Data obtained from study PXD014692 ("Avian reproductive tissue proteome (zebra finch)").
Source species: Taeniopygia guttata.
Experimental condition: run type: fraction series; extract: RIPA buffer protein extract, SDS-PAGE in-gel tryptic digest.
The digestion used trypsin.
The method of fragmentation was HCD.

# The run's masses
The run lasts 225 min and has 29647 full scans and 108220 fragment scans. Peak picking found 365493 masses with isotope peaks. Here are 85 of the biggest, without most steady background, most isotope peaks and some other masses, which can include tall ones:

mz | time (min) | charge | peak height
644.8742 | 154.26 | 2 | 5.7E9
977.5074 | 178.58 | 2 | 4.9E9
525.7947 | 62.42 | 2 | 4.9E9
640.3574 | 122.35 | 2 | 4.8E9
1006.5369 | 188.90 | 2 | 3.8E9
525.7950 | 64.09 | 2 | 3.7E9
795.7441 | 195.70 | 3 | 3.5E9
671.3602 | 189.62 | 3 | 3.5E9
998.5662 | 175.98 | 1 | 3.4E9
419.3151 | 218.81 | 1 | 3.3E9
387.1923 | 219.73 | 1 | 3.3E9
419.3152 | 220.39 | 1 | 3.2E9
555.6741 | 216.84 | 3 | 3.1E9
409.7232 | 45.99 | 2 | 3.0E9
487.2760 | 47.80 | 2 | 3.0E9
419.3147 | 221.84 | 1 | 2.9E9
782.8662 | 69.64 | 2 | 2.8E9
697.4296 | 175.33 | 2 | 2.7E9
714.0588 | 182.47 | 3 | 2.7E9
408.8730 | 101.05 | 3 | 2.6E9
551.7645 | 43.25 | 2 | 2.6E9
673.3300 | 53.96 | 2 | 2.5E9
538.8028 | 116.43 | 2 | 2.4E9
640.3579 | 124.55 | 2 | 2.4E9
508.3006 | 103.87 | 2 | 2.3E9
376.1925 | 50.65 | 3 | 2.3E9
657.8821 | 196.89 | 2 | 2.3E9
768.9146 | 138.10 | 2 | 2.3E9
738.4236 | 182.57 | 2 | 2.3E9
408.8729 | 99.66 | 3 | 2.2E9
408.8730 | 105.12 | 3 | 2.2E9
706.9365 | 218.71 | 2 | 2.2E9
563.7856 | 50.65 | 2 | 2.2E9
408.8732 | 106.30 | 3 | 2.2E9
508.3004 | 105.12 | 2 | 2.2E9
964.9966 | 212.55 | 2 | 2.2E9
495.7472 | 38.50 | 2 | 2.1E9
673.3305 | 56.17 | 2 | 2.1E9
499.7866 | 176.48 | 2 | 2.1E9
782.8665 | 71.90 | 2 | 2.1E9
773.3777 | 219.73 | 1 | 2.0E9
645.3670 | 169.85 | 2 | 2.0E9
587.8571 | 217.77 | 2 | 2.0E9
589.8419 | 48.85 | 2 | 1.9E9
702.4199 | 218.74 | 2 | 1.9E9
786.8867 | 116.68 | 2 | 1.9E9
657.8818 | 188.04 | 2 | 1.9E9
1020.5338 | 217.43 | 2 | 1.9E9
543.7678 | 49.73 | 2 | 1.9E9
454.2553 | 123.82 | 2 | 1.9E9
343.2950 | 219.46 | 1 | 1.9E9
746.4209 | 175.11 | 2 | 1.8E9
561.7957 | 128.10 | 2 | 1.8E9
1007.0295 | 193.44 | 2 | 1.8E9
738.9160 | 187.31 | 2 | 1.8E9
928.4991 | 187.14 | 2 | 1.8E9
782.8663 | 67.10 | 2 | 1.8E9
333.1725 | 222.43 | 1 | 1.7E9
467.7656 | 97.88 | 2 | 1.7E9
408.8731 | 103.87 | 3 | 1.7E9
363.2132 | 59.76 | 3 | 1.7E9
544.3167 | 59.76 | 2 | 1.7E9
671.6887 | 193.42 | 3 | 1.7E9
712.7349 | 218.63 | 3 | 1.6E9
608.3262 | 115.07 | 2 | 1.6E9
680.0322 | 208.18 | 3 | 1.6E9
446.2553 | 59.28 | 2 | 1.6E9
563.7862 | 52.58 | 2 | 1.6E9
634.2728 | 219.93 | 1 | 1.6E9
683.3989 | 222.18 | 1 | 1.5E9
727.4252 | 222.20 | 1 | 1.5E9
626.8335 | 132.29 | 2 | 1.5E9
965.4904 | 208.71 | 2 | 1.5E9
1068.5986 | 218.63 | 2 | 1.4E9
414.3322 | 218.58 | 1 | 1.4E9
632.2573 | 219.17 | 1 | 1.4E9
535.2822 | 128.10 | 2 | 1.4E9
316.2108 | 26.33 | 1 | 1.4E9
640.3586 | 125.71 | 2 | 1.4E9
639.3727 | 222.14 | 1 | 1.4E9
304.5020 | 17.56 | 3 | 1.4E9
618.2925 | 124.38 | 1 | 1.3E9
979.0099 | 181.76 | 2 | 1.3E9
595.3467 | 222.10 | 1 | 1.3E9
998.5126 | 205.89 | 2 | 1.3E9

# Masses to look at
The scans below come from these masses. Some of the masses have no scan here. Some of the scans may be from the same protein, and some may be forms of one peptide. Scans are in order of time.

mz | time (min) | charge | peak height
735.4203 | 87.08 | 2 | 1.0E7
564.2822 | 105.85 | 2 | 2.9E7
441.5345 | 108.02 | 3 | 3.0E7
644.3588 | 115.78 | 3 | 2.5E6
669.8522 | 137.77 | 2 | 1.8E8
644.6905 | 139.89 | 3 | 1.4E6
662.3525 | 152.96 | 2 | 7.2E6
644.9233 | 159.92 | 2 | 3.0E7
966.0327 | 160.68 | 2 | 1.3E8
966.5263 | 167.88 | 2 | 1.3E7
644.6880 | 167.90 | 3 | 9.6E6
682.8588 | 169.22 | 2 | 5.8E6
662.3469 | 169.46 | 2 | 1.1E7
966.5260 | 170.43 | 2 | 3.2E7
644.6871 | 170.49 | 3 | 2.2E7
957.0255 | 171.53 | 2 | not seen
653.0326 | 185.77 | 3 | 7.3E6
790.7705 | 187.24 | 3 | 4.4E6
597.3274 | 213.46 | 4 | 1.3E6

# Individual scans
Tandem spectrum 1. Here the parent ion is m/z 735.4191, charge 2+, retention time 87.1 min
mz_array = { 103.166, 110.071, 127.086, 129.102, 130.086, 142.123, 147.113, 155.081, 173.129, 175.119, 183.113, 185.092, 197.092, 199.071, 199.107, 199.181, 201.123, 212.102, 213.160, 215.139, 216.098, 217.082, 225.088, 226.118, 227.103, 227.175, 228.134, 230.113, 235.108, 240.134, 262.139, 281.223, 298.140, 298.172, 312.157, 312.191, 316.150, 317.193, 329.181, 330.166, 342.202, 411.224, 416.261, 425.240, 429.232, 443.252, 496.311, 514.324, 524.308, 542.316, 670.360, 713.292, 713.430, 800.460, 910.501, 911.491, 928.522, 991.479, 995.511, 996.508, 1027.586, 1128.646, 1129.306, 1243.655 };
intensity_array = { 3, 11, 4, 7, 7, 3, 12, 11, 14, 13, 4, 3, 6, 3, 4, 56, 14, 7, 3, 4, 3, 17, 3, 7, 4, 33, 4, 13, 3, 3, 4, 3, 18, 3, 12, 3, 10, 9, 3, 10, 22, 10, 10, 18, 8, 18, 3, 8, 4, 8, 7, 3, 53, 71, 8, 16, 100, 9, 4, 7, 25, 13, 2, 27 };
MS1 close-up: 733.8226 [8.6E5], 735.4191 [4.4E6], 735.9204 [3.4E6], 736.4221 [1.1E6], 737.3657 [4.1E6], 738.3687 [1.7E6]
Peaks accounted for: 173.129 -> int. TV-CO | 175.119 -> y1 | 183.113 -> int. TV-H2O | 185.092 -> int. SP | 199.071 -> int. DT-H2O | 199.107 -> int. PT | 199.181 -> a2 | 201.123 -> int. TV | 216.098 -> int. QS | 217.082 -> int. DT | 227.175 -> b2 | 228.134 -> int. VQ | 298.140 -> int. DTV-H2O | 312.157 -> int. LDT-H2O | 316.150 -> int. DTV | 317.193 -> y3 | 329.181 -> int. TVQ | 330.166 -> int. LDT | 342.202 -> b3 | 416.261 -> y4 | 425.240 -> b4-H2O | 429.232 -> int. LDTV | 443.252 -> b4 | 514.324 -> a5 | 524.308 -> b5-H2O | 542.316 -> b5 | 670.360 -> y13-NH3²⁺ | 713.430 -> y7 | 800.460 -> y8 | 910.501 -> y9-H2O | 911.491 -> y9-NH3 | 928.522 -> y9 | 1027.586 -> y10 | 1128.646 -> y11 | 1243.655 -> y12
Best hit: LLDTVQSPTVVAAR [0.99]
Source protein: Apovitellenin-1 (LOC100227541, H0ZT64)

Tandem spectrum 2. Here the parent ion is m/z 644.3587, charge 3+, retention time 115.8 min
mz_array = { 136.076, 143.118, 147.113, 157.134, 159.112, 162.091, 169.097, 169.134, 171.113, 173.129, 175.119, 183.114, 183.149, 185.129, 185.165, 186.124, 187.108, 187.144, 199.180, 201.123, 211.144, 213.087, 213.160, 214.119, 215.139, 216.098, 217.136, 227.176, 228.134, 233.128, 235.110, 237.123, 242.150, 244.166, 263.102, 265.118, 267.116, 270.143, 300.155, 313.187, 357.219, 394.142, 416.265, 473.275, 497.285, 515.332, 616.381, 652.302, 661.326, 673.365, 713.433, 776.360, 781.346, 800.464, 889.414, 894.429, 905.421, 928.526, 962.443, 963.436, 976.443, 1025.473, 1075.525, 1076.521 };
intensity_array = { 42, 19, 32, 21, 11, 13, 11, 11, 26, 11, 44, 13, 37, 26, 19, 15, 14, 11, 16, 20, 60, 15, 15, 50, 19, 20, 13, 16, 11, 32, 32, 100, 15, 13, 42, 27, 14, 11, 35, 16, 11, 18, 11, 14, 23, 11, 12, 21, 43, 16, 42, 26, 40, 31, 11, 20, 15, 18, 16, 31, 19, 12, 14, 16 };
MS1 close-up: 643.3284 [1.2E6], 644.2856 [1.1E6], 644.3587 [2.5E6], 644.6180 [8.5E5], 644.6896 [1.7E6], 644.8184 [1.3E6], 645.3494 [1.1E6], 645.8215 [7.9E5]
Relative to scan 1, this peptide measures about 461.23 Da heavier. Shared peaks include scan 1's y1, y4, y7, y8 and y9.
Peaks accounted for: 159.112 -> a2 | 169.097 -> b2-H2O | 175.119 -> y1 | 187.108 -> b2 | 357.219 -> y7²⁺ | 416.265 -> y4 | 515.332 -> y5 | 616.381 -> y6 | 713.433 -> y7 | 800.464 -> y8 | 928.526 -> y9
Best hit: VSQFLLDTVQSPTVVAAR [0.90]
Source protein: Apovitellenin-1 (LOC100227541, H0ZT64)

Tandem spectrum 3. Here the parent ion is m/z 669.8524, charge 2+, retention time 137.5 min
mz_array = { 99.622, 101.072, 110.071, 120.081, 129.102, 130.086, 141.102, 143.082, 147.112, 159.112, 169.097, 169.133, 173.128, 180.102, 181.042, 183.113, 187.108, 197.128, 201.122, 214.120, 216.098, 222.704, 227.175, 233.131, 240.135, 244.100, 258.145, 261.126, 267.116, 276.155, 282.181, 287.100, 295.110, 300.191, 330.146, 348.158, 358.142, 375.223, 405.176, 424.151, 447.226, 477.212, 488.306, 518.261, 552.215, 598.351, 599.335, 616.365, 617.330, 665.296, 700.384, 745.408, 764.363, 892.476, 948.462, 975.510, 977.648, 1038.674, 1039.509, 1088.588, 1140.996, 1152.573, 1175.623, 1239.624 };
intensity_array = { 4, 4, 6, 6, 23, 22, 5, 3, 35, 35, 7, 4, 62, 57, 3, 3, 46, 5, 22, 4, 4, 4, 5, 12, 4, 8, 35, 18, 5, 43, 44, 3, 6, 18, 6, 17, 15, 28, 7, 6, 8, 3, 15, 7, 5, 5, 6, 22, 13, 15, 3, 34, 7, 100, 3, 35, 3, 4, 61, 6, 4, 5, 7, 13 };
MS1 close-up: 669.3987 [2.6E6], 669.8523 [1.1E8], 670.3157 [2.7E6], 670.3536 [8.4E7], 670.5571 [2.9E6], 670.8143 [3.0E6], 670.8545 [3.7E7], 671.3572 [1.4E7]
Peaks accounted for: 101.072 -> Imm-Q | 120.081 -> Imm-F | 129.102 -> y1-H2O | 130.086 -> y1-NH3 | 147.112 -> y1 | 159.112 -> a2 | 169.097 -> b2-H2O | 173.128 -> int. SI-CO | 183.113 -> int. SI-H2O | 187.108 -> b2 | 201.122 -> int. SI | 233.131 -> int. IM(+15.99)-CO | 258.145 -> y2-H2O | 261.126 -> int. IM(+15.99) | 267.116 -> int. M(+15.99)F-CO | 276.155 -> y2 | 282.181 -> b3-H2O | 295.110 -> int. M(+15.99)F | 300.191 -> b3 | 330.146 -> int. SIM(+15.99)-H2O | 348.158 -> int. SIM(+15.99) | 375.223 -> y3 | 405.176 -> int. FEQ | 424.151 -> int. M(+15.99)FE | 447.226 -> b4 | 488.306 -> y4 | 518.261 -> int. FEQL | 552.215 -> int. M(+15.99)FEQ | 598.351 -> y5-H2O | 599.335 -> y5-NH3 | 616.365 -> y5 | 745.408 -> y6 | 892.476 -> y7 | 975.510 -> y8-CH4SO | 1039.509 -> y8 | 1175.623 -> y10-CH4SO | 1239.624 -> y10
Best hit: VSIM(+15.99)FEQLVEK [0.99]
Source protein: Apovitellenin-1 (LOC100227541, H0ZT64)

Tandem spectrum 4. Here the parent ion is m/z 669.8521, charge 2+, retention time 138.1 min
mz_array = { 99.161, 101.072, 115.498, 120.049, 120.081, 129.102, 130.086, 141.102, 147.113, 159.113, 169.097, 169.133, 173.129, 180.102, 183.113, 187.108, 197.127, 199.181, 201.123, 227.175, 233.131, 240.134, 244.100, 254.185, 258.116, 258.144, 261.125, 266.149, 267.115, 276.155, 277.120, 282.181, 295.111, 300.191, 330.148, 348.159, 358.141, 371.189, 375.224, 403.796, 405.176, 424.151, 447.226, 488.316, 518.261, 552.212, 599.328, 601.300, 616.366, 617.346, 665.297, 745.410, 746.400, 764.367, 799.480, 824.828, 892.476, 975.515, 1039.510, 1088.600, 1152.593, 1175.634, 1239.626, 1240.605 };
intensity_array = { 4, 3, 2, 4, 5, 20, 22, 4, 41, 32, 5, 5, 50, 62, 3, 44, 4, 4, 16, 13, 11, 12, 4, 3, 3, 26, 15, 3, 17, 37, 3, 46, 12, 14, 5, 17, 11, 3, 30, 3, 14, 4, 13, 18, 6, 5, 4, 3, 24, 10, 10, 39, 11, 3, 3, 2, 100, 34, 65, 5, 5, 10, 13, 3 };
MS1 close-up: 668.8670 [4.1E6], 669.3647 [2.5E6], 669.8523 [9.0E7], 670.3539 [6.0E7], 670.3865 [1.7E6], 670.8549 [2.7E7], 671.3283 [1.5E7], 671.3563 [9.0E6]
The same precursor as scan 3. Recurring here: that scan's y1, y2, y3, y5, y6, y7, y8 and y10.
Peaks accounted for: 101.072 -> Imm-Q | 120.081 -> Imm-F | 129.102 -> y1-H2O | 130.086 -> y1-NH3 | 147.113 -> y1 | 159.113 -> a2 | 169.097 -> b2-H2O | 173.129 -> int. SI-CO | 183.113 -> int. SI-H2O | 187.108 -> b2 | 201.123 -> int. SI | 233.131 -> int. IM(+15.99)-CO | 258.144 -> y2-H2O | 261.125 -> int. IM(+15.99) | 267.115 -> int. M(+15.99)F-CO | 276.155 -> y2 | 277.120 -> int. FE | 282.181 -> b3-H2O | 295.111 -> int. M(+15.99)F | 300.191 -> b3 | 330.148 -> int. SIM(+15.99)-H2O | 348.159 -> int. SIM(+15.99) | 371.189 -> int. EQL | 375.224 -> y3 | 405.176 -> int. FEQ | 424.151 -> int. M(+15.99)FE | 447.226 -> b4 | 518.261 -> int. FEQL | 552.212 -> int. M(+15.99)FEQ | 616.366 -> y5 | 745.410 -> y6 | 892.476 -> y7 | 975.515 -> y8-CH4SO | 1039.510 -> y8 | 1088.600 -> y9-CH4SO | 1152.593 -> y9 | 1175.634 -> y10-CH4SO | 1239.626 -> y10
Best hit: VSIM(+15.99)FEQLVEK [0.99]
Source protein: Apovitellenin-1 (LOC100227541, H0ZT64)

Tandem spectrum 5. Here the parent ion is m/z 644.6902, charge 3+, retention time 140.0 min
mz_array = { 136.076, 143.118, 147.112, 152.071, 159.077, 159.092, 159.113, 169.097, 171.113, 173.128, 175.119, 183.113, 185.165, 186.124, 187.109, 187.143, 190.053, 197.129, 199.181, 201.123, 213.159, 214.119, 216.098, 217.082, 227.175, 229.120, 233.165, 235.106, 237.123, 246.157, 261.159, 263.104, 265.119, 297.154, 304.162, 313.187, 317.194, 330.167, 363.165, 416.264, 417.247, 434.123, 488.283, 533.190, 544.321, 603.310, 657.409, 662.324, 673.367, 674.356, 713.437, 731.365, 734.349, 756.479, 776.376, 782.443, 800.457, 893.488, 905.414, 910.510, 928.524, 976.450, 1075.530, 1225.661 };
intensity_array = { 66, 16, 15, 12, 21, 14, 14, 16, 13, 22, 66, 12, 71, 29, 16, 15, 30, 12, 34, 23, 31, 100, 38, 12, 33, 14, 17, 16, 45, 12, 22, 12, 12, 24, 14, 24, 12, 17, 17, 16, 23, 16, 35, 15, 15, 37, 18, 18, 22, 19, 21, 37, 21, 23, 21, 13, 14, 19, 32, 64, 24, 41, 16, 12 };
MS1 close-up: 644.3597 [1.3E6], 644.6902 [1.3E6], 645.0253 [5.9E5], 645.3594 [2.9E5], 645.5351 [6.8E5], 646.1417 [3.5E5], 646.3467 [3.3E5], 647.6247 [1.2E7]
Peaks accounted for: 159.113 -> a2 | 169.097 -> b2-H2O | 175.119 -> y1 | 187.109 -> b2 | 246.157 -> y2 | 297.154 -> b3-H2O | 317.194 -> y3 | 330.167 -> int. LDT | 363.165 -> int. SQF | 416.264 -> y4 | 713.437 -> y7 | 782.443 -> y8-H2O | 800.457 -> y8 | 910.510 -> y9-H2O | 928.524 -> y9 | 1225.661 -> y12-H2O
Best hit: VSQFLLDTVQSPTVVAAR with an M+1 precursor [0.90]
Source protein: Apovitellenin-1 (LOC100227541, H0ZT64)

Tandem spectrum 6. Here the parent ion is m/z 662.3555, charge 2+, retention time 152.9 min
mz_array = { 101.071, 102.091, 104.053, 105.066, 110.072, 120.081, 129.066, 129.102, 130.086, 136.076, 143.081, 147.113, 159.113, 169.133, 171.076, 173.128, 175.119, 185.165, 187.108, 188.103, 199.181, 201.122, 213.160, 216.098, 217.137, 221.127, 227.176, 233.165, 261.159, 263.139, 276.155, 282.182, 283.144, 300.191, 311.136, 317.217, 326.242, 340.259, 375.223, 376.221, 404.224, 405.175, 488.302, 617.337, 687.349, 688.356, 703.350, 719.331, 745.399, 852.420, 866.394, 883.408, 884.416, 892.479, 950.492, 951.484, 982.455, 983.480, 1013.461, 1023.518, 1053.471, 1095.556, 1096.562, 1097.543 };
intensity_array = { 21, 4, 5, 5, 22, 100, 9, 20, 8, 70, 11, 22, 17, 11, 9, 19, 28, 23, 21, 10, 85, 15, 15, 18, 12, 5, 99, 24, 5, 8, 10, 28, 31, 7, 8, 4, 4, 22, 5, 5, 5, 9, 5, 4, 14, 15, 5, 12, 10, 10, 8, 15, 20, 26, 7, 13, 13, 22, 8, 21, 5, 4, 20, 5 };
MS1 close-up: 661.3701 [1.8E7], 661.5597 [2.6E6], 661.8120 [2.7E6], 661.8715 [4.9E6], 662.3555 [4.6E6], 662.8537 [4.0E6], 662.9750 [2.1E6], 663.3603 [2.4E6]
Peaks accounted for: 101.071 -> Imm-Q | 104.053 -> Imm-M | 120.081 -> Imm-F | 129.102 -> y1-H2O | 130.086 -> y1-NH3 | 147.113 -> y1 | 159.113 -> a2 | 187.108 -> b2 | 276.155 -> y2 | 282.182 -> b3-H2O | 300.191 -> b3 | 375.223 -> y3 | 405.175 -> int. FEQ | 892.479 -> y7 | 1023.518 -> y8
Best hit: VSIMFEQLVEK with an M+1 precursor [0.99]
Source protein: Apovitellenin-1 (LOC100227541, H0ZT64)

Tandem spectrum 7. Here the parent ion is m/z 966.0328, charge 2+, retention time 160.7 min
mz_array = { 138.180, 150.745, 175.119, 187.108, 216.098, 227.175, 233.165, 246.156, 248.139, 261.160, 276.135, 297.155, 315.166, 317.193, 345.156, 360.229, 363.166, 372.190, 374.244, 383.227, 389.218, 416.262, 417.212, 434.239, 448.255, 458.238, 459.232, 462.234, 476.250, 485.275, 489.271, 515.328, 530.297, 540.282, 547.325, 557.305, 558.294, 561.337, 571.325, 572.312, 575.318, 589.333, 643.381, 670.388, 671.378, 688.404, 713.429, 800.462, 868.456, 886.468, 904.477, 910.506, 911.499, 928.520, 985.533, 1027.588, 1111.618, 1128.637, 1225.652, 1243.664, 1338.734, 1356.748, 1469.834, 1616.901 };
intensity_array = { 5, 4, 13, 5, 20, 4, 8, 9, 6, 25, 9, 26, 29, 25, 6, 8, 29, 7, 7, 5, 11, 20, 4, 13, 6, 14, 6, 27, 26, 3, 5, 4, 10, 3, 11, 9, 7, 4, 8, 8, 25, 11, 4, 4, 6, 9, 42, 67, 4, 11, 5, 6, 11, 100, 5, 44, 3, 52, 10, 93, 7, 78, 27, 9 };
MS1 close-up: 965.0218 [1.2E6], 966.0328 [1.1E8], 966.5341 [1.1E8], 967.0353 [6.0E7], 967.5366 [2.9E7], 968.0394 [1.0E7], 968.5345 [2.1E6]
The same neutral mass as scan 2, at another charge, but 45 min later. The peaks in common include that scan's b2, y1, y4, y5, y7, y8 and y9.
Peaks accounted for: 175.119 -> y1 | 187.108 -> b2 | 216.098 -> int. SQ | 227.175 -> int. LL | 233.165 -> int. FL-CO | 246.156 -> y2 | 248.139 -> int. QF-CO | 261.160 -> int. FL | 276.135 -> int. QF | 297.155 -> b3-H2O | 315.166 -> b3 | 317.193 -> y3 | 345.156 -> int. SQF-H2O | 363.166 -> int. SQF | 374.244 -> int. FLL | 389.218 -> int. QFL | 416.262 -> y4 | 434.239 -> a4 | 462.234 -> b4 | 476.250 -> int. SQFL | 489.271 -> int. FLLD | 515.328 -> y5 | 547.325 -> a5 | 557.305 -> b5-H2O | 558.294 -> b5-NH3 | 575.318 -> b5 | 670.388 -> b6-H2O | 671.378 -> b6-NH3 | 688.404 -> b6 | 713.429 -> y7 | 800.462 -> y8 | 886.468 -> b8-H2O | 904.477 -> b8 | 910.506 -> y9-H2O | 911.499 -> y9-NH3 | 928.520 -> y9 | 985.533 -> b9-H2O | 1027.588 -> y10 | 1111.618 -> y11-NH3 | 1128.637 -> y11 | 1225.652 -> y12-H2O | 1243.664 -> y12 | 1338.734 -> y13-H2O | 1356.748 -> y13 | 1469.834 -> y14 | 1616.901 -> y15
Best hit: VSQFLLDTVQSPTVVAAR [0.99]
Source protein: Apovitellenin-1 (LOC100227541, H0ZT64)

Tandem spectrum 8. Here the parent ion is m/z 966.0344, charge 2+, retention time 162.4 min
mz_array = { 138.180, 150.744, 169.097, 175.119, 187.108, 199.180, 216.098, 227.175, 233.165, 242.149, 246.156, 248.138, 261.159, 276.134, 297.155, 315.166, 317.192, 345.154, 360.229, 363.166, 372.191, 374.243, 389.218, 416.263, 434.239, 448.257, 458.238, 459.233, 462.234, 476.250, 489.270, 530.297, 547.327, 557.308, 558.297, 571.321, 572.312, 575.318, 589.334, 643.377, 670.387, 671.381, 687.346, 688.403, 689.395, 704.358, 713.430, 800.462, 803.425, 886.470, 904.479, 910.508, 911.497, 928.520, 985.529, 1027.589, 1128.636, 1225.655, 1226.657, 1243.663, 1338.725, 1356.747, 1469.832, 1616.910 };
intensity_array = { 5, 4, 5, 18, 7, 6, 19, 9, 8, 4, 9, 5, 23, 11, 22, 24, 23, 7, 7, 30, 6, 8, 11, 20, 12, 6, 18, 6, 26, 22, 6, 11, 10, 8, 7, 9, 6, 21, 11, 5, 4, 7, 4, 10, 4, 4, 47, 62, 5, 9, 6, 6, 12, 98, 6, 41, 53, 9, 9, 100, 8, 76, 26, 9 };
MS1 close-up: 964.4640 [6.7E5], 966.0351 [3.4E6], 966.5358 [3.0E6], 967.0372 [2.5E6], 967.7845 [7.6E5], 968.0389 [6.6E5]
Same neutral mass as scan 2, in a different charge state, but 47 min later. Shared peaks include that scan's b2, y1, y4, y7, y8 and y9.
Peaks accounted for: 169.097 -> b2-H2O | 175.119 -> y1 | 187.108 -> b2 | 199.180 -> int. LL-CO | 216.098 -> int. SQ | 227.175 -> int. LL | 233.165 -> int. FL-CO | 242.149 -> int. VAA | 246.156 -> y2 | 248.138 -> int. QF-CO | 261.159 -> int. FL | 276.134 -> int. QF | 297.155 -> b3-H2O | 315.166 -> b3 | 317.192 -> y3 | 345.154 -> int. SQF-H2O | 363.166 -> int. SQF | 374.243 -> int. FLL | 389.218 -> int. QFL | 416.263 -> y4 | 434.239 -> a4 | 462.234 -> b4 | 476.250 -> int. SQFL | 489.270 -> int. FLLD | 547.327 -> a5 | 557.308 -> b5-H2O | 558.297 -> b5-NH3 | 575.318 -> b5 | 670.387 -> b6-H2O | 671.381 -> b6-NH3 | 688.403 -> b6 | 713.430 -> y7 | 800.462 -> y8 | 803.425 -> b7 | 886.470 -> b8-H2O | 904.479 -> b8 | 910.508 -> y9-H2O | 911.497 -> y9-NH3 | 928.520 -> y9 | 985.529 -> b9-H2O | 1027.589 -> y10 | 1128.636 -> y11 | 1225.655 -> y12-H2O | 1226.657 -> y12-H2O M+1 | 1243.663 -> y12 | 1338.725 -> y13-H2O | 1356.747 -> y13 | 1469.832 -> y14 | 1616.910 -> y15
Best hit: VSQFLLDTVQSPTVVAAR [0.99]
Source protein: Apovitellenin-1 (LOC100227541, H0ZT64)

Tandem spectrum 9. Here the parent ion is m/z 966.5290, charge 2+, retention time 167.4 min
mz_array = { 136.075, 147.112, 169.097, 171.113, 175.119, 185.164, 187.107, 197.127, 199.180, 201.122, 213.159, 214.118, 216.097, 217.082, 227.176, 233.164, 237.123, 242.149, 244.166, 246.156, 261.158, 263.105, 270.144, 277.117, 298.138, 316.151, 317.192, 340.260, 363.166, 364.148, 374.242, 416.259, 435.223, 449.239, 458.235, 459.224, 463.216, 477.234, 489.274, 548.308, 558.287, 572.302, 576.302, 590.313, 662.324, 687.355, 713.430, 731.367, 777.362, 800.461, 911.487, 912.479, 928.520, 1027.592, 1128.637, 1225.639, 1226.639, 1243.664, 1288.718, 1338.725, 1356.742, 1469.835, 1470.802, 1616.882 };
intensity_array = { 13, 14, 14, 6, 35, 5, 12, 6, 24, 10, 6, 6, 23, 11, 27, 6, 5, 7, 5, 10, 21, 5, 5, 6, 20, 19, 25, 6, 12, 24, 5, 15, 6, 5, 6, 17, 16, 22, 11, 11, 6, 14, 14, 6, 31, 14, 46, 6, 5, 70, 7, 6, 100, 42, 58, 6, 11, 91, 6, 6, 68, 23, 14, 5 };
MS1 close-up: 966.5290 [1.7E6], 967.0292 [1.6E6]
Compared with scan 2, this peptide measures about 0.99 Da heavier. Shared peaks include that scan's b2, y1, y4, y7, y8 and y9.
Peaks accounted for: 169.097 -> b2-H2O | 171.113 -> int. VA | 175.119 -> y1 | 187.107 -> b2 | 199.180 -> int. LL-CO | 201.122 -> int. TV | 216.097 -> int. QS | 217.082 -> int. SQ(+0.98) | 227.176 -> int. LL | 233.164 -> int. FL-CO | 242.149 -> int. VAA | 246.156 -> y2 | 261.158 -> int. FL | 277.117 -> int. Q(+0.98)F | 298.138 -> b3-H2O | 316.151 -> b3 | 317.192 -> y3 | 364.148 -> int. SQ(+0.98)F | 374.242 -> int. FLL | 416.259 -> y4 | 435.223 -> a4 | 463.216 -> b4 | 477.234 -> int. SQ(+0.98)FL | 489.274 -> int. FLLD | 548.308 -> a5 | 558.287 -> b5-H2O | 576.302 -> b5 | 713.430 -> y7 | 800.461 -> y8 | 911.487 -> y9-NH3 | 928.520 -> y9 | 1027.592 -> y10 | 1128.637 -> y11 | 1225.639 -> y12-H2O | 1226.639 -> y12-NH3 | 1243.664 -> y12 | 1338.725 -> y13-H2O | 1356.742 -> y13 | 1469.835 -> y14 | 1616.882 -> y15
Best hit: VSQ(+0.98)FLLDTVQSPTVVAAR [0.99]
Source protein: Apovitellenin-1 (LOC100227541, H0ZT64)

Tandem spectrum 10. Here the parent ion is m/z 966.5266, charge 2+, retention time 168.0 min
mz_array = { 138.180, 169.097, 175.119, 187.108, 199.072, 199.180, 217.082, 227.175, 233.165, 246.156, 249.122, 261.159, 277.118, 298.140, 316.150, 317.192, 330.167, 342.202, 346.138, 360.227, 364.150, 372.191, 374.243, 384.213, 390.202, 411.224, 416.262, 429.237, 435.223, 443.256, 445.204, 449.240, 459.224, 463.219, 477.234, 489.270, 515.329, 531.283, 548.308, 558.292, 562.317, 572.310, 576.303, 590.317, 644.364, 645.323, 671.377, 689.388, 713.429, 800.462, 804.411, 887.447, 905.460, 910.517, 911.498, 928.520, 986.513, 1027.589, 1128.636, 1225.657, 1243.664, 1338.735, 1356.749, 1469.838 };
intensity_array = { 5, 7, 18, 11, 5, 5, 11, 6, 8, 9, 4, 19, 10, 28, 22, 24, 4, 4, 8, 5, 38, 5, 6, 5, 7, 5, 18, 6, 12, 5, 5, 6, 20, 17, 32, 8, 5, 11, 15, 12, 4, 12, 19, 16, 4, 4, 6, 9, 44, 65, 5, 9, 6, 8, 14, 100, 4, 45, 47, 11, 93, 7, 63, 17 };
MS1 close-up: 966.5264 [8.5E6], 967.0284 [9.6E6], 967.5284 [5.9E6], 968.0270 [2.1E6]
The same precursor as scan 9. Shared peaks include that scan's y7, y8, y9, y10, y11, y12, y13 and y14.
Peaks accounted for: 169.097 -> b2-H2O | 175.119 -> y1 | 187.108 -> b2 | 199.072 -> int. SQ(+0.98)-H2O | 199.180 -> int. LL-CO | 217.082 -> int. SQ(+0.98) | 227.175 -> int. LL | 233.165 -> int. FL-CO | 246.156 -> y2 | 249.122 -> int. Q(+0.98)F-CO | 261.159 -> int. FL | 277.118 -> int. Q(+0.98)F | 298.140 -> b3-H2O | 316.150 -> b3 | 317.192 -> y3 | 330.167 -> int. LDT | 342.202 -> int. LLD | 346.138 -> int. SQ(+0.98)F-H2O | 364.150 -> int. SQ(+0.98)F | 374.243 -> int. FLL | 390.202 -> int. Q(+0.98)FL | 416.262 -> y4 | 429.237 -> int. LDTV | 435.223 -> a4 | 445.204 -> b4-H2O | 463.219 -> b4 | 477.234 -> int. SQ(+0.98)FL | 489.270 -> int. FLLD | 515.329 -> y5 | 548.308 -> a5 | 558.292 -> b5-H2O | 576.303 -> b5 | 671.377 -> b6-H2O | 689.388 -> b6 | 713.429 -> y7 | 800.462 -> y8 | 804.411 -> b7 | 887.447 -> b8-H2O | 905.460 -> b8 | 910.517 -> y9-H2O | 911.498 -> y9-NH3 | 928.520 -> y9 | 986.513 -> b9-H2O | 1027.589 -> y10 | 1128.636 -> y11 | 1225.657 -> y12-H2O | 1243.664 -> y12 | 1338.735 -> y13-H2O | 1356.749 -> y13 | 1469.838 -> y14
Best hit: VSQ(+0.98)FLLDTVQSPTVVAAR [0.99]
Source protein: Apovitellenin-1 (LOC100227541, H0ZT64)

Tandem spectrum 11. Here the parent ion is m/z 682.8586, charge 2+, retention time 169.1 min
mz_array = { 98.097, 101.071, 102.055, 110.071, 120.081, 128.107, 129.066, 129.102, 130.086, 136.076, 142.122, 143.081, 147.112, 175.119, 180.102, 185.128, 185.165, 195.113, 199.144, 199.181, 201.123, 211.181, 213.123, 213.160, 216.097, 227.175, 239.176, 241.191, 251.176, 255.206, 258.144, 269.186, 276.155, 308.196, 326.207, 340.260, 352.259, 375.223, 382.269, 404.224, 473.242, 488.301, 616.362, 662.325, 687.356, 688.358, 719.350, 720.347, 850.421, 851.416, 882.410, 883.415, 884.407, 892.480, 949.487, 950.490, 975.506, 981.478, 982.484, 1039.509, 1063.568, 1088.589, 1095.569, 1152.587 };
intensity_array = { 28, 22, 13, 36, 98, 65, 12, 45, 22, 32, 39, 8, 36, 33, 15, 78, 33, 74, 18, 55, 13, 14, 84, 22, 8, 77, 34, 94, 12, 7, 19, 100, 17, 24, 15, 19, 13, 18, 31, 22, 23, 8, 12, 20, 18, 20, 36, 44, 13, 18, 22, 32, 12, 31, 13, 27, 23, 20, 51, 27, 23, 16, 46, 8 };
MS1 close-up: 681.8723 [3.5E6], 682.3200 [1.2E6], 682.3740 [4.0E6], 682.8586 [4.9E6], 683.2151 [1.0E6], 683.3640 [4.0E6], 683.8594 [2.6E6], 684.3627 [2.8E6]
Against scan 3, the neutral mass is about 26.01 Da heavier. Shared peaks include that scan's y1, y2, y3, y4, y5, y7 and y8. Moved by the same mass: scan 3's b2 to 213.123, b3 to 326.207, b4 to 473.242.
Peaks accounted for: 98.097 -> a1 | 101.071 -> Imm-Q | 102.055 -> Imm-E | 120.081 -> Imm-F | 129.102 -> y1-H2O | 130.086 -> y1-NH3 | 147.112 -> y1 | 185.128 -> a2 | 195.113 -> b2-H2O | 213.123 -> b2 | 258.144 -> y2-H2O | 276.155 -> y2 | 308.196 -> b3-H2O | 326.207 -> b3 | 375.223 -> y3 | 473.242 -> b4 | 488.301 -> y4 | 616.362 -> y5 | 892.480 -> y7 | 975.506 -> y8-CH4SO | 1039.509 -> y8 | 1152.587 -> y9
Best hit: (+26.02)-VSIM(+15.99)FEQLVEK [0.90]
Source protein: Apovitellenin-1 (LOC100227541, H0ZT64)

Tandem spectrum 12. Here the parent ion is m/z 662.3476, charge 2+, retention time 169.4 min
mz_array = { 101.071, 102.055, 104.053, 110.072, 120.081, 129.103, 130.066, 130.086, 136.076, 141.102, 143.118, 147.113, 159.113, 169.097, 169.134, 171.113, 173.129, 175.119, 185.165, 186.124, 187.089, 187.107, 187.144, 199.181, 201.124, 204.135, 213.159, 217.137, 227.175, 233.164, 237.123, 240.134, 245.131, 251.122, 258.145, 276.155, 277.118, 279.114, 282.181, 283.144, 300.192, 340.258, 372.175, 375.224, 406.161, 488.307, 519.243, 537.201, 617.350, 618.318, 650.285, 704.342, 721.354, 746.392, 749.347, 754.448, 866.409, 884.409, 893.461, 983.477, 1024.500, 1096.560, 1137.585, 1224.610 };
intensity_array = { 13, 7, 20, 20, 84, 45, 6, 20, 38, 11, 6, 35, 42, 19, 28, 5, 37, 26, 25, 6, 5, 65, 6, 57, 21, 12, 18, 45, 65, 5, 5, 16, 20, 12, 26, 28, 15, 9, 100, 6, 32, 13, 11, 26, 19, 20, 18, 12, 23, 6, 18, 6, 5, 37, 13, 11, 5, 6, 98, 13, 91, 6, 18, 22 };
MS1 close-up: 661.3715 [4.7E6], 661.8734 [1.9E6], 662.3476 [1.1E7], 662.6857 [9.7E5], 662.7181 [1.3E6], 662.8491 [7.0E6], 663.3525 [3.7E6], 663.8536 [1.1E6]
Relative to scan 4, this peptide measures about 15.01 Da lighter. Recurring here: that scan's b2, b3, y1, y2 and y3. Moved by the same mass: that scan's y8 to 1024.500, y9 to 1137.585, y10 to 1224.610.
Peaks accounted for: 102.055 -> Imm-E | 104.053 -> Imm-M | 120.081 -> Imm-F | 129.103 -> y1-H2O | 130.086 -> y1-NH3 | 147.113 -> y1 | 159.113 -> a2 | 169.097 -> b2-H2O | 173.129 -> int. SI-CO | 185.165 -> int. LV-CO | 187.107 -> b2 | 201.124 -> int. SI | 213.159 -> int. LV | 217.137 -> int. IM-CO | 245.131 -> int. IM | 251.122 -> int. MF-CO | 258.145 -> y2-H2O | 276.155 -> y2 | 277.118 -> int. FE | 279.114 -> int. MF | 282.181 -> b3-H2O | 300.192 -> b3 | 372.175 -> int. EQ(+0.98)L | 375.224 -> y3 | 406.161 -> int. FEQ(+0.98) | 488.307 -> y4 | 519.243 -> int. FEQ(+0.98)L | 537.201 -> int. MFEQ(+0.98) | 617.350 -> y5 | 746.392 -> y6 | 893.461 -> y7 | 1024.500 -> y8 | 1137.585 -> y9 | 1224.610 -> y10
Best hit: VSIMFEQ(+0.98)LVEK [0.99]
Source protein: Apovitellenin-1 (LOC100227541, H0ZT64)

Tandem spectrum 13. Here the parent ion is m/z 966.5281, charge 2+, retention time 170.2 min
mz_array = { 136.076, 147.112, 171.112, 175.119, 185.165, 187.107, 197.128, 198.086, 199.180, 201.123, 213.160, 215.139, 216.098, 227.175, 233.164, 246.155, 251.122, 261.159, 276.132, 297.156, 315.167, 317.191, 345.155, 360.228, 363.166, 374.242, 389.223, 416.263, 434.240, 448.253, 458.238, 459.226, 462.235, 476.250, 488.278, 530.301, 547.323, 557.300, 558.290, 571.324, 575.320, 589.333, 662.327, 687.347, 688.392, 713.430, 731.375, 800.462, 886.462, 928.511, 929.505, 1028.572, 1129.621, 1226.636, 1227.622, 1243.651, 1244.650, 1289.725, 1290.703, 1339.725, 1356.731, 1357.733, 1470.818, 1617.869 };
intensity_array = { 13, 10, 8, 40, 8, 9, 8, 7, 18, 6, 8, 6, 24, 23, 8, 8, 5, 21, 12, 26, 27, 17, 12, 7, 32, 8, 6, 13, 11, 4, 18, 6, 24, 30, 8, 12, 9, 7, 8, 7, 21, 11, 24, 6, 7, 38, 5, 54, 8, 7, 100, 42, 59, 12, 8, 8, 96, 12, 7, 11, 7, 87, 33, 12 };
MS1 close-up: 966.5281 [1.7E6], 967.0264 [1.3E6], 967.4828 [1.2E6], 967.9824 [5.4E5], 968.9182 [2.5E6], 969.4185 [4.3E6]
The same precursor as scan 9, but 3 min later. A modification may sit on another residue here, which would move the fragments between the two sites. Shared peaks include scan 9's b2, y1, y2, y3, y4, y7 and y8.
Peaks accounted for: 171.112 -> int. VA | 175.119 -> y1 | 187.107 -> b2 | 198.086 -> int. SQ-H2O | 199.180 -> int. LL-CO | 201.123 -> int. TV | 216.098 -> int. SQ | 227.175 -> int. LL | 233.164 -> int. FL-CO | 246.155 -> y2 | 261.159 -> int. FL | 276.132 -> int. QF | 297.156 -> b3-H2O | 315.167 -> b3 | 317.191 -> y3 | 345.155 -> int. SQF-H2O | 363.166 -> int. SQF | 374.242 -> int. FLL | 416.263 -> y4 | 434.240 -> a4 | 462.235 -> b4 | 476.250 -> int. SQFL | 547.323 -> a5 | 558.290 -> b5-NH3 | 575.320 -> b5 | 713.430 -> y7 | 800.462 -> y8 | 886.462 -> b8-H2O | 929.505 -> y9 | 1028.572 -> y10 | 1129.621 -> y11 | 1226.636 -> y12-H2O | 1227.622 -> y12-NH3 | 1244.650 -> y12 | 1339.725 -> y13-H2O | 1357.733 -> y13 | 1470.818 -> y14
Best hit: VSQFLLDTVQ(+0.98)SPTVVAAR [0.99]
Source protein: Apovitellenin-1 (LOC100227541, H0ZT64)

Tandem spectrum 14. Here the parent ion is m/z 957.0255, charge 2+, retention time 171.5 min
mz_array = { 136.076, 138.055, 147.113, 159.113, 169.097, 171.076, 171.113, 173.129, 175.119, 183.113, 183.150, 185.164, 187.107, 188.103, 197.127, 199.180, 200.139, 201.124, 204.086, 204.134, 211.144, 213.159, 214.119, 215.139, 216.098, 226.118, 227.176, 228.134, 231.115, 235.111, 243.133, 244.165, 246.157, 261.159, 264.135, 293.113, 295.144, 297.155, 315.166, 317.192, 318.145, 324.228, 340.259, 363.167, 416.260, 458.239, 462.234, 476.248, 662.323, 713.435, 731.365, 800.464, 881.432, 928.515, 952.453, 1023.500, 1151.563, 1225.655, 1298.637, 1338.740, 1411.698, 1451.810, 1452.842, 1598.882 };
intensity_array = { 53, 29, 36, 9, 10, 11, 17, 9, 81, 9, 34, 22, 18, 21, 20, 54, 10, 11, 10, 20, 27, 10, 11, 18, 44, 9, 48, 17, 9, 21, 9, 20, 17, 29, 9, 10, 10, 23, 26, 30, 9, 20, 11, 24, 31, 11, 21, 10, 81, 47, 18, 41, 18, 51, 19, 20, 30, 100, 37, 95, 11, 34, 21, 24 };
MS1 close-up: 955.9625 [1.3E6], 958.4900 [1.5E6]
Against scan 7, the neutral mass is about 18.01 Da lighter. Recurring here: scan 7's b4, y1, y2, y3, y4, y7, y8 and y9. Shifted by that mass: that scan's y12 to 1225.655, y13 to 1338.740, y14 to 1451.810, y15 to 1598.882.
Peaks accounted for: 159.113 -> a2 | 169.097 -> b2-H2O | 175.119 -> y1 | 187.107 -> b2 | 246.157 -> y2 | 297.155 -> b3-H2O | 315.166 -> b3 | 317.192 -> y3 | 363.167 -> int. SQF | 416.260 -> y4 | 462.234 -> b4 | 476.248 -> int. SQFL | 713.435 -> y7 | 800.464 -> y8 | 928.515 -> y9 | 1225.655 -> y12 | 1338.740 -> y13 | 1451.810 -> y14 | 1598.882 -> y15
Best hit: VSQFLLD(-18.01)TVQSPTVVAAR [0.55] or VSQFLLDT(-18.01)VQSPTVVAAR [0.30]
Localization is not certain.
Source protein: Apovitellenin-1 (LOC100227541, H0ZT64)

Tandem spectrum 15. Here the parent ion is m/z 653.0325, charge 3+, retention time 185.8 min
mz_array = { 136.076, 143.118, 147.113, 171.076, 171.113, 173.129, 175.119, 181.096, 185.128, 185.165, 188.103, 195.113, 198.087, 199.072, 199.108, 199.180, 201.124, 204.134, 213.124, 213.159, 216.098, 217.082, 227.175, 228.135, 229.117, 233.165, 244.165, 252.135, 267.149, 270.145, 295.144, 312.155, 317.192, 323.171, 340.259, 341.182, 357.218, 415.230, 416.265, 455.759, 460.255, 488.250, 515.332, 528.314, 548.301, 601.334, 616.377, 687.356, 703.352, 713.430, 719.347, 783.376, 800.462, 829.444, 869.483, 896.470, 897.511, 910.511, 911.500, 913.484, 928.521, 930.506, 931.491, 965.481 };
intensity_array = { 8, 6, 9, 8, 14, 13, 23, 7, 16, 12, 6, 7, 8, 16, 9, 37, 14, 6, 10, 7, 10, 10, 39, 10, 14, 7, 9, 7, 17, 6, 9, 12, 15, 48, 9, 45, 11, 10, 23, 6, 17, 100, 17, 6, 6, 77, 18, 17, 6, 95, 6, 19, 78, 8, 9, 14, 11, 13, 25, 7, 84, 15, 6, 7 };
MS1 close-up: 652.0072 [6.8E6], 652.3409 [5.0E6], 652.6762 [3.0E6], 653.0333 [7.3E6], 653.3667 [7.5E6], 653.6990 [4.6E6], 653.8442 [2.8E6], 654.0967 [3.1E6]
Against scan 2, the neutral mass is about 26.02 Da heavier. The peaks in common include that scan's y1, y4, y5, y6, y7, y7²⁺, y8 and y9. Moved by the same mass: scan 2's b2 to 213.124.
Peaks accounted for: 143.118 -> int. VA-CO | 171.113 -> int. VA | 173.129 -> int. TV-CO | 175.119 -> y1 | 181.096 -> int. PT-H2O | 185.128 -> a2 | 188.103 -> int. SQ-CO | 195.113 -> b2-H2O | 198.087 -> int. SQ-H2O | 199.072 -> int. DT-H2O | 199.108 -> int. PT | 199.180 -> int. LL-CO | 201.124 -> int. TV | 213.124 -> b2 | 216.098 -> int. SQ | 217.082 -> int. DT | 227.175 -> int. LL | 228.135 -> int. VQ | 229.117 -> int. LD | 317.192 -> y3 | 323.171 -> b3-H2O | 341.182 -> b3 | 357.218 -> y7²⁺ | 416.265 -> y4 | 455.759 -> y9-H2O²⁺ | 460.255 -> a4 | 488.250 -> b4 | 515.332 -> y5 | 601.334 -> b5 | 616.377 -> y6 | 713.430 -> y7 | 800.462 -> y8 | 829.444 -> b7 | 910.511 -> y9-H2O | 911.500 -> y9-NH3 | 928.521 -> y9
Best hit: (+26.02)-VSQFLLDTVQSPTVVAAR [0.90]
Source protein: Apovitellenin-1 (LOC100227541, H0ZT64)

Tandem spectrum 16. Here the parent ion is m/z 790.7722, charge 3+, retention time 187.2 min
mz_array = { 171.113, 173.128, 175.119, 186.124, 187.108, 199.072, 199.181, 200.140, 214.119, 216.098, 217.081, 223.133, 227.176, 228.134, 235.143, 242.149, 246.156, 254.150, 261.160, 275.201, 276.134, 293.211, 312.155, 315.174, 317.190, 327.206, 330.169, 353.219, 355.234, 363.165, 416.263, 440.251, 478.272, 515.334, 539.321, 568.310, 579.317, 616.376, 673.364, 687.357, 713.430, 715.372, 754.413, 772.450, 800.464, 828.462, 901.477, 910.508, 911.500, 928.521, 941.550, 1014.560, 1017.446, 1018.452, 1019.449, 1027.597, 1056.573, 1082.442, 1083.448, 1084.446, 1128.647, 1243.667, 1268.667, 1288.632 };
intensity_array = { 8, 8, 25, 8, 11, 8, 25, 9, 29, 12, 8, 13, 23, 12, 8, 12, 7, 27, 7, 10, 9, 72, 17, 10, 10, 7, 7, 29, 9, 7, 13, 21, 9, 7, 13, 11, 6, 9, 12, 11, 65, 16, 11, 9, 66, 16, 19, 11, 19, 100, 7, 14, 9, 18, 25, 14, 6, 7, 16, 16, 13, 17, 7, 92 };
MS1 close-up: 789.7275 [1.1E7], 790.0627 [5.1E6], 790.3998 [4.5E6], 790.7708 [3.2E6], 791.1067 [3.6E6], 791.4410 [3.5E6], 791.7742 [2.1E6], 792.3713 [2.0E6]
Relative to scan 2, this peptide measures about 439.24 Da heavier. Recurring here: scan 2's b2, y1, y4, y5, y6, y7, y8 and y9.
Peaks accounted for: 171.113 -> int. VA | 175.119 -> y1 | 187.108 -> b2 | 199.072 -> int. DT-H2O | 199.181 -> int. LL-CO | 200.140 -> int. VQ-CO | 216.098 -> int. SQ | 217.081 -> int. DT | 227.176 -> int. LL | 228.134 -> int. VQ | 242.149 -> int. VAA | 246.156 -> y2 | 254.150 -> int. PK(+27.99) | 261.160 -> b5-H2O²⁺ | 276.134 -> int. QF | 312.155 -> int. LDT-H2O | 317.190 -> y3 | 330.169 -> int. LDT | 353.219 -> int. PK(+27.99)V | 363.165 -> int. SQF | 416.263 -> y4 | 440.251 -> b4 | 515.334 -> y5 | 539.321 -> b5 | 568.310 -> int. PK(+27.99)VSQ | 616.376 -> y6 | 713.430 -> y7 | 754.413 -> b7 | 800.464 -> y8 | 901.477 -> b8 | 910.508 -> y9-H2O | 911.500 -> y9-NH3 | 928.521 -> y9 | 1014.560 -> b9 | 1027.597 -> y10 | 1128.647 -> y11 | 1243.667 -> y12
Best hit: VSPK(+27.99)VSQFLLDTVQSPTVVAAR [0.75] or (+27.99)-VSPKVSQFLLDTVQSPTVVAAR [0.10] or other [0.15]
Localization is not certain.
Source protein: Apovitellenin-1 (LOC100227541, H0ZT64)

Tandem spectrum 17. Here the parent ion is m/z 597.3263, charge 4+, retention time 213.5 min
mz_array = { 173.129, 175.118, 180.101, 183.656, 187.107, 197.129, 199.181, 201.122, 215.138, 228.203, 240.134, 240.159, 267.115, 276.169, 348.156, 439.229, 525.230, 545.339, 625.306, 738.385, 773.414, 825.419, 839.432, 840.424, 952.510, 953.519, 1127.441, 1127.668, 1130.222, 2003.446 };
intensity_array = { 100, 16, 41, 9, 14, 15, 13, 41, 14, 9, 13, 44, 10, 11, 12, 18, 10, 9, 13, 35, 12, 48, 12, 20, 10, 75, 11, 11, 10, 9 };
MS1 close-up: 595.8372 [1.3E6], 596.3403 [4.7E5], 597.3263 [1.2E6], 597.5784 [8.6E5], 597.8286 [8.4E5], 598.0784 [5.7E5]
Peaks accounted for: 175.118 -> y1 | 187.107 -> b2 | 276.169 -> y2 | 348.156 -> int. SIM(+15.99) | 439.229 -> y3 | 625.306 -> y4 | 738.385 -> y5 | 825.419 -> y6 | 953.519 -> y7
Best hit: VSIM(+15.99)FEQLVEKIKSLWYTR [0.90]
Source protein: Apovitellenin-1 (LOC100227541, H0ZT64)

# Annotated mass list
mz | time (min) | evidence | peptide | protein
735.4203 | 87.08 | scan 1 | LLDTVQSPTVVAAR | Apovitellenin-1 (H0ZT64)
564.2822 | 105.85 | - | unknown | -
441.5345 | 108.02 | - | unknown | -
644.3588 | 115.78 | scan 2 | VSQFLLDTVQSPTVVAAR | Apovitellenin-1 (H0ZT64)
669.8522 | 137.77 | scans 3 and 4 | VSIM(+15.99)FEQLVEK | Apovitellenin-1 (H0ZT64)
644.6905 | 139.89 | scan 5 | VSQFLLDTVQSPTVVAAR with an M+1 precursor | Apovitellenin-1 (H0ZT64)
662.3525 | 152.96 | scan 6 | VSIMFEQLVEK with an M+1 precursor | Apovitellenin-1 (H0ZT64)
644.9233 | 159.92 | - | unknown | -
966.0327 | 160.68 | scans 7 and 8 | VSQFLLDTVQSPTVVAAR | Apovitellenin-1 (H0ZT64)
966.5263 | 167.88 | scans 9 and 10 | VSQ(+0.98)FLLDTVQSPTVVAAR | Apovitellenin-1 (H0ZT64)
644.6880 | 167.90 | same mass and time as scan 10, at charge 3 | VSQ(+0.98)FLLDTVQSPTVVAAR | Apovitellenin-1 (H0ZT64)
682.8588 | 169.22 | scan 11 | (+26.02)-VSIM(+15.99)FEQLVEK | Apovitellenin-1 (H0ZT64)
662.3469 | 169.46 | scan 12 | VSIMFEQ(+0.98)LVEK | Apovitellenin-1 (H0ZT64)
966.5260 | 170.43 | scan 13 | VSQFLLDTVQ(+0.98)SPTVVAAR | Apovitellenin-1 (H0ZT64)
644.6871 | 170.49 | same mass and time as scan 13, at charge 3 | VSQFLLDTVQ(+0.98)SPTVVAAR | Apovitellenin-1 (H0ZT64)
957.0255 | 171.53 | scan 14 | VSQFLLD(-18.01)TVQSPTVVAAR (site uncertain) | Apovitellenin-1 (H0ZT64)
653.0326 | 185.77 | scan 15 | (+26.02)-VSQFLLDTVQSPTVVAAR | Apovitellenin-1 (H0ZT64)
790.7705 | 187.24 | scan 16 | VSPK(+27.99)VSQFLLDTVQSPTVVAAR (site uncertain) | Apovitellenin-1 (H0ZT64)
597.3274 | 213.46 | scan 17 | VSIM(+15.99)FEQLVEKIKSLWYTR | Apovitellenin-1 (H0ZT64)

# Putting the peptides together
- Scans 1, 2, 3, 4, 5, 6, 7, 8, 9, 10, 11, 12, 13, 14, 15, 16 and 17: 5 peptides of Apovitellenin-1 (LOC100227541, H0ZT64). These scans cover residues 53-74 and 84-102 of its 106 residues.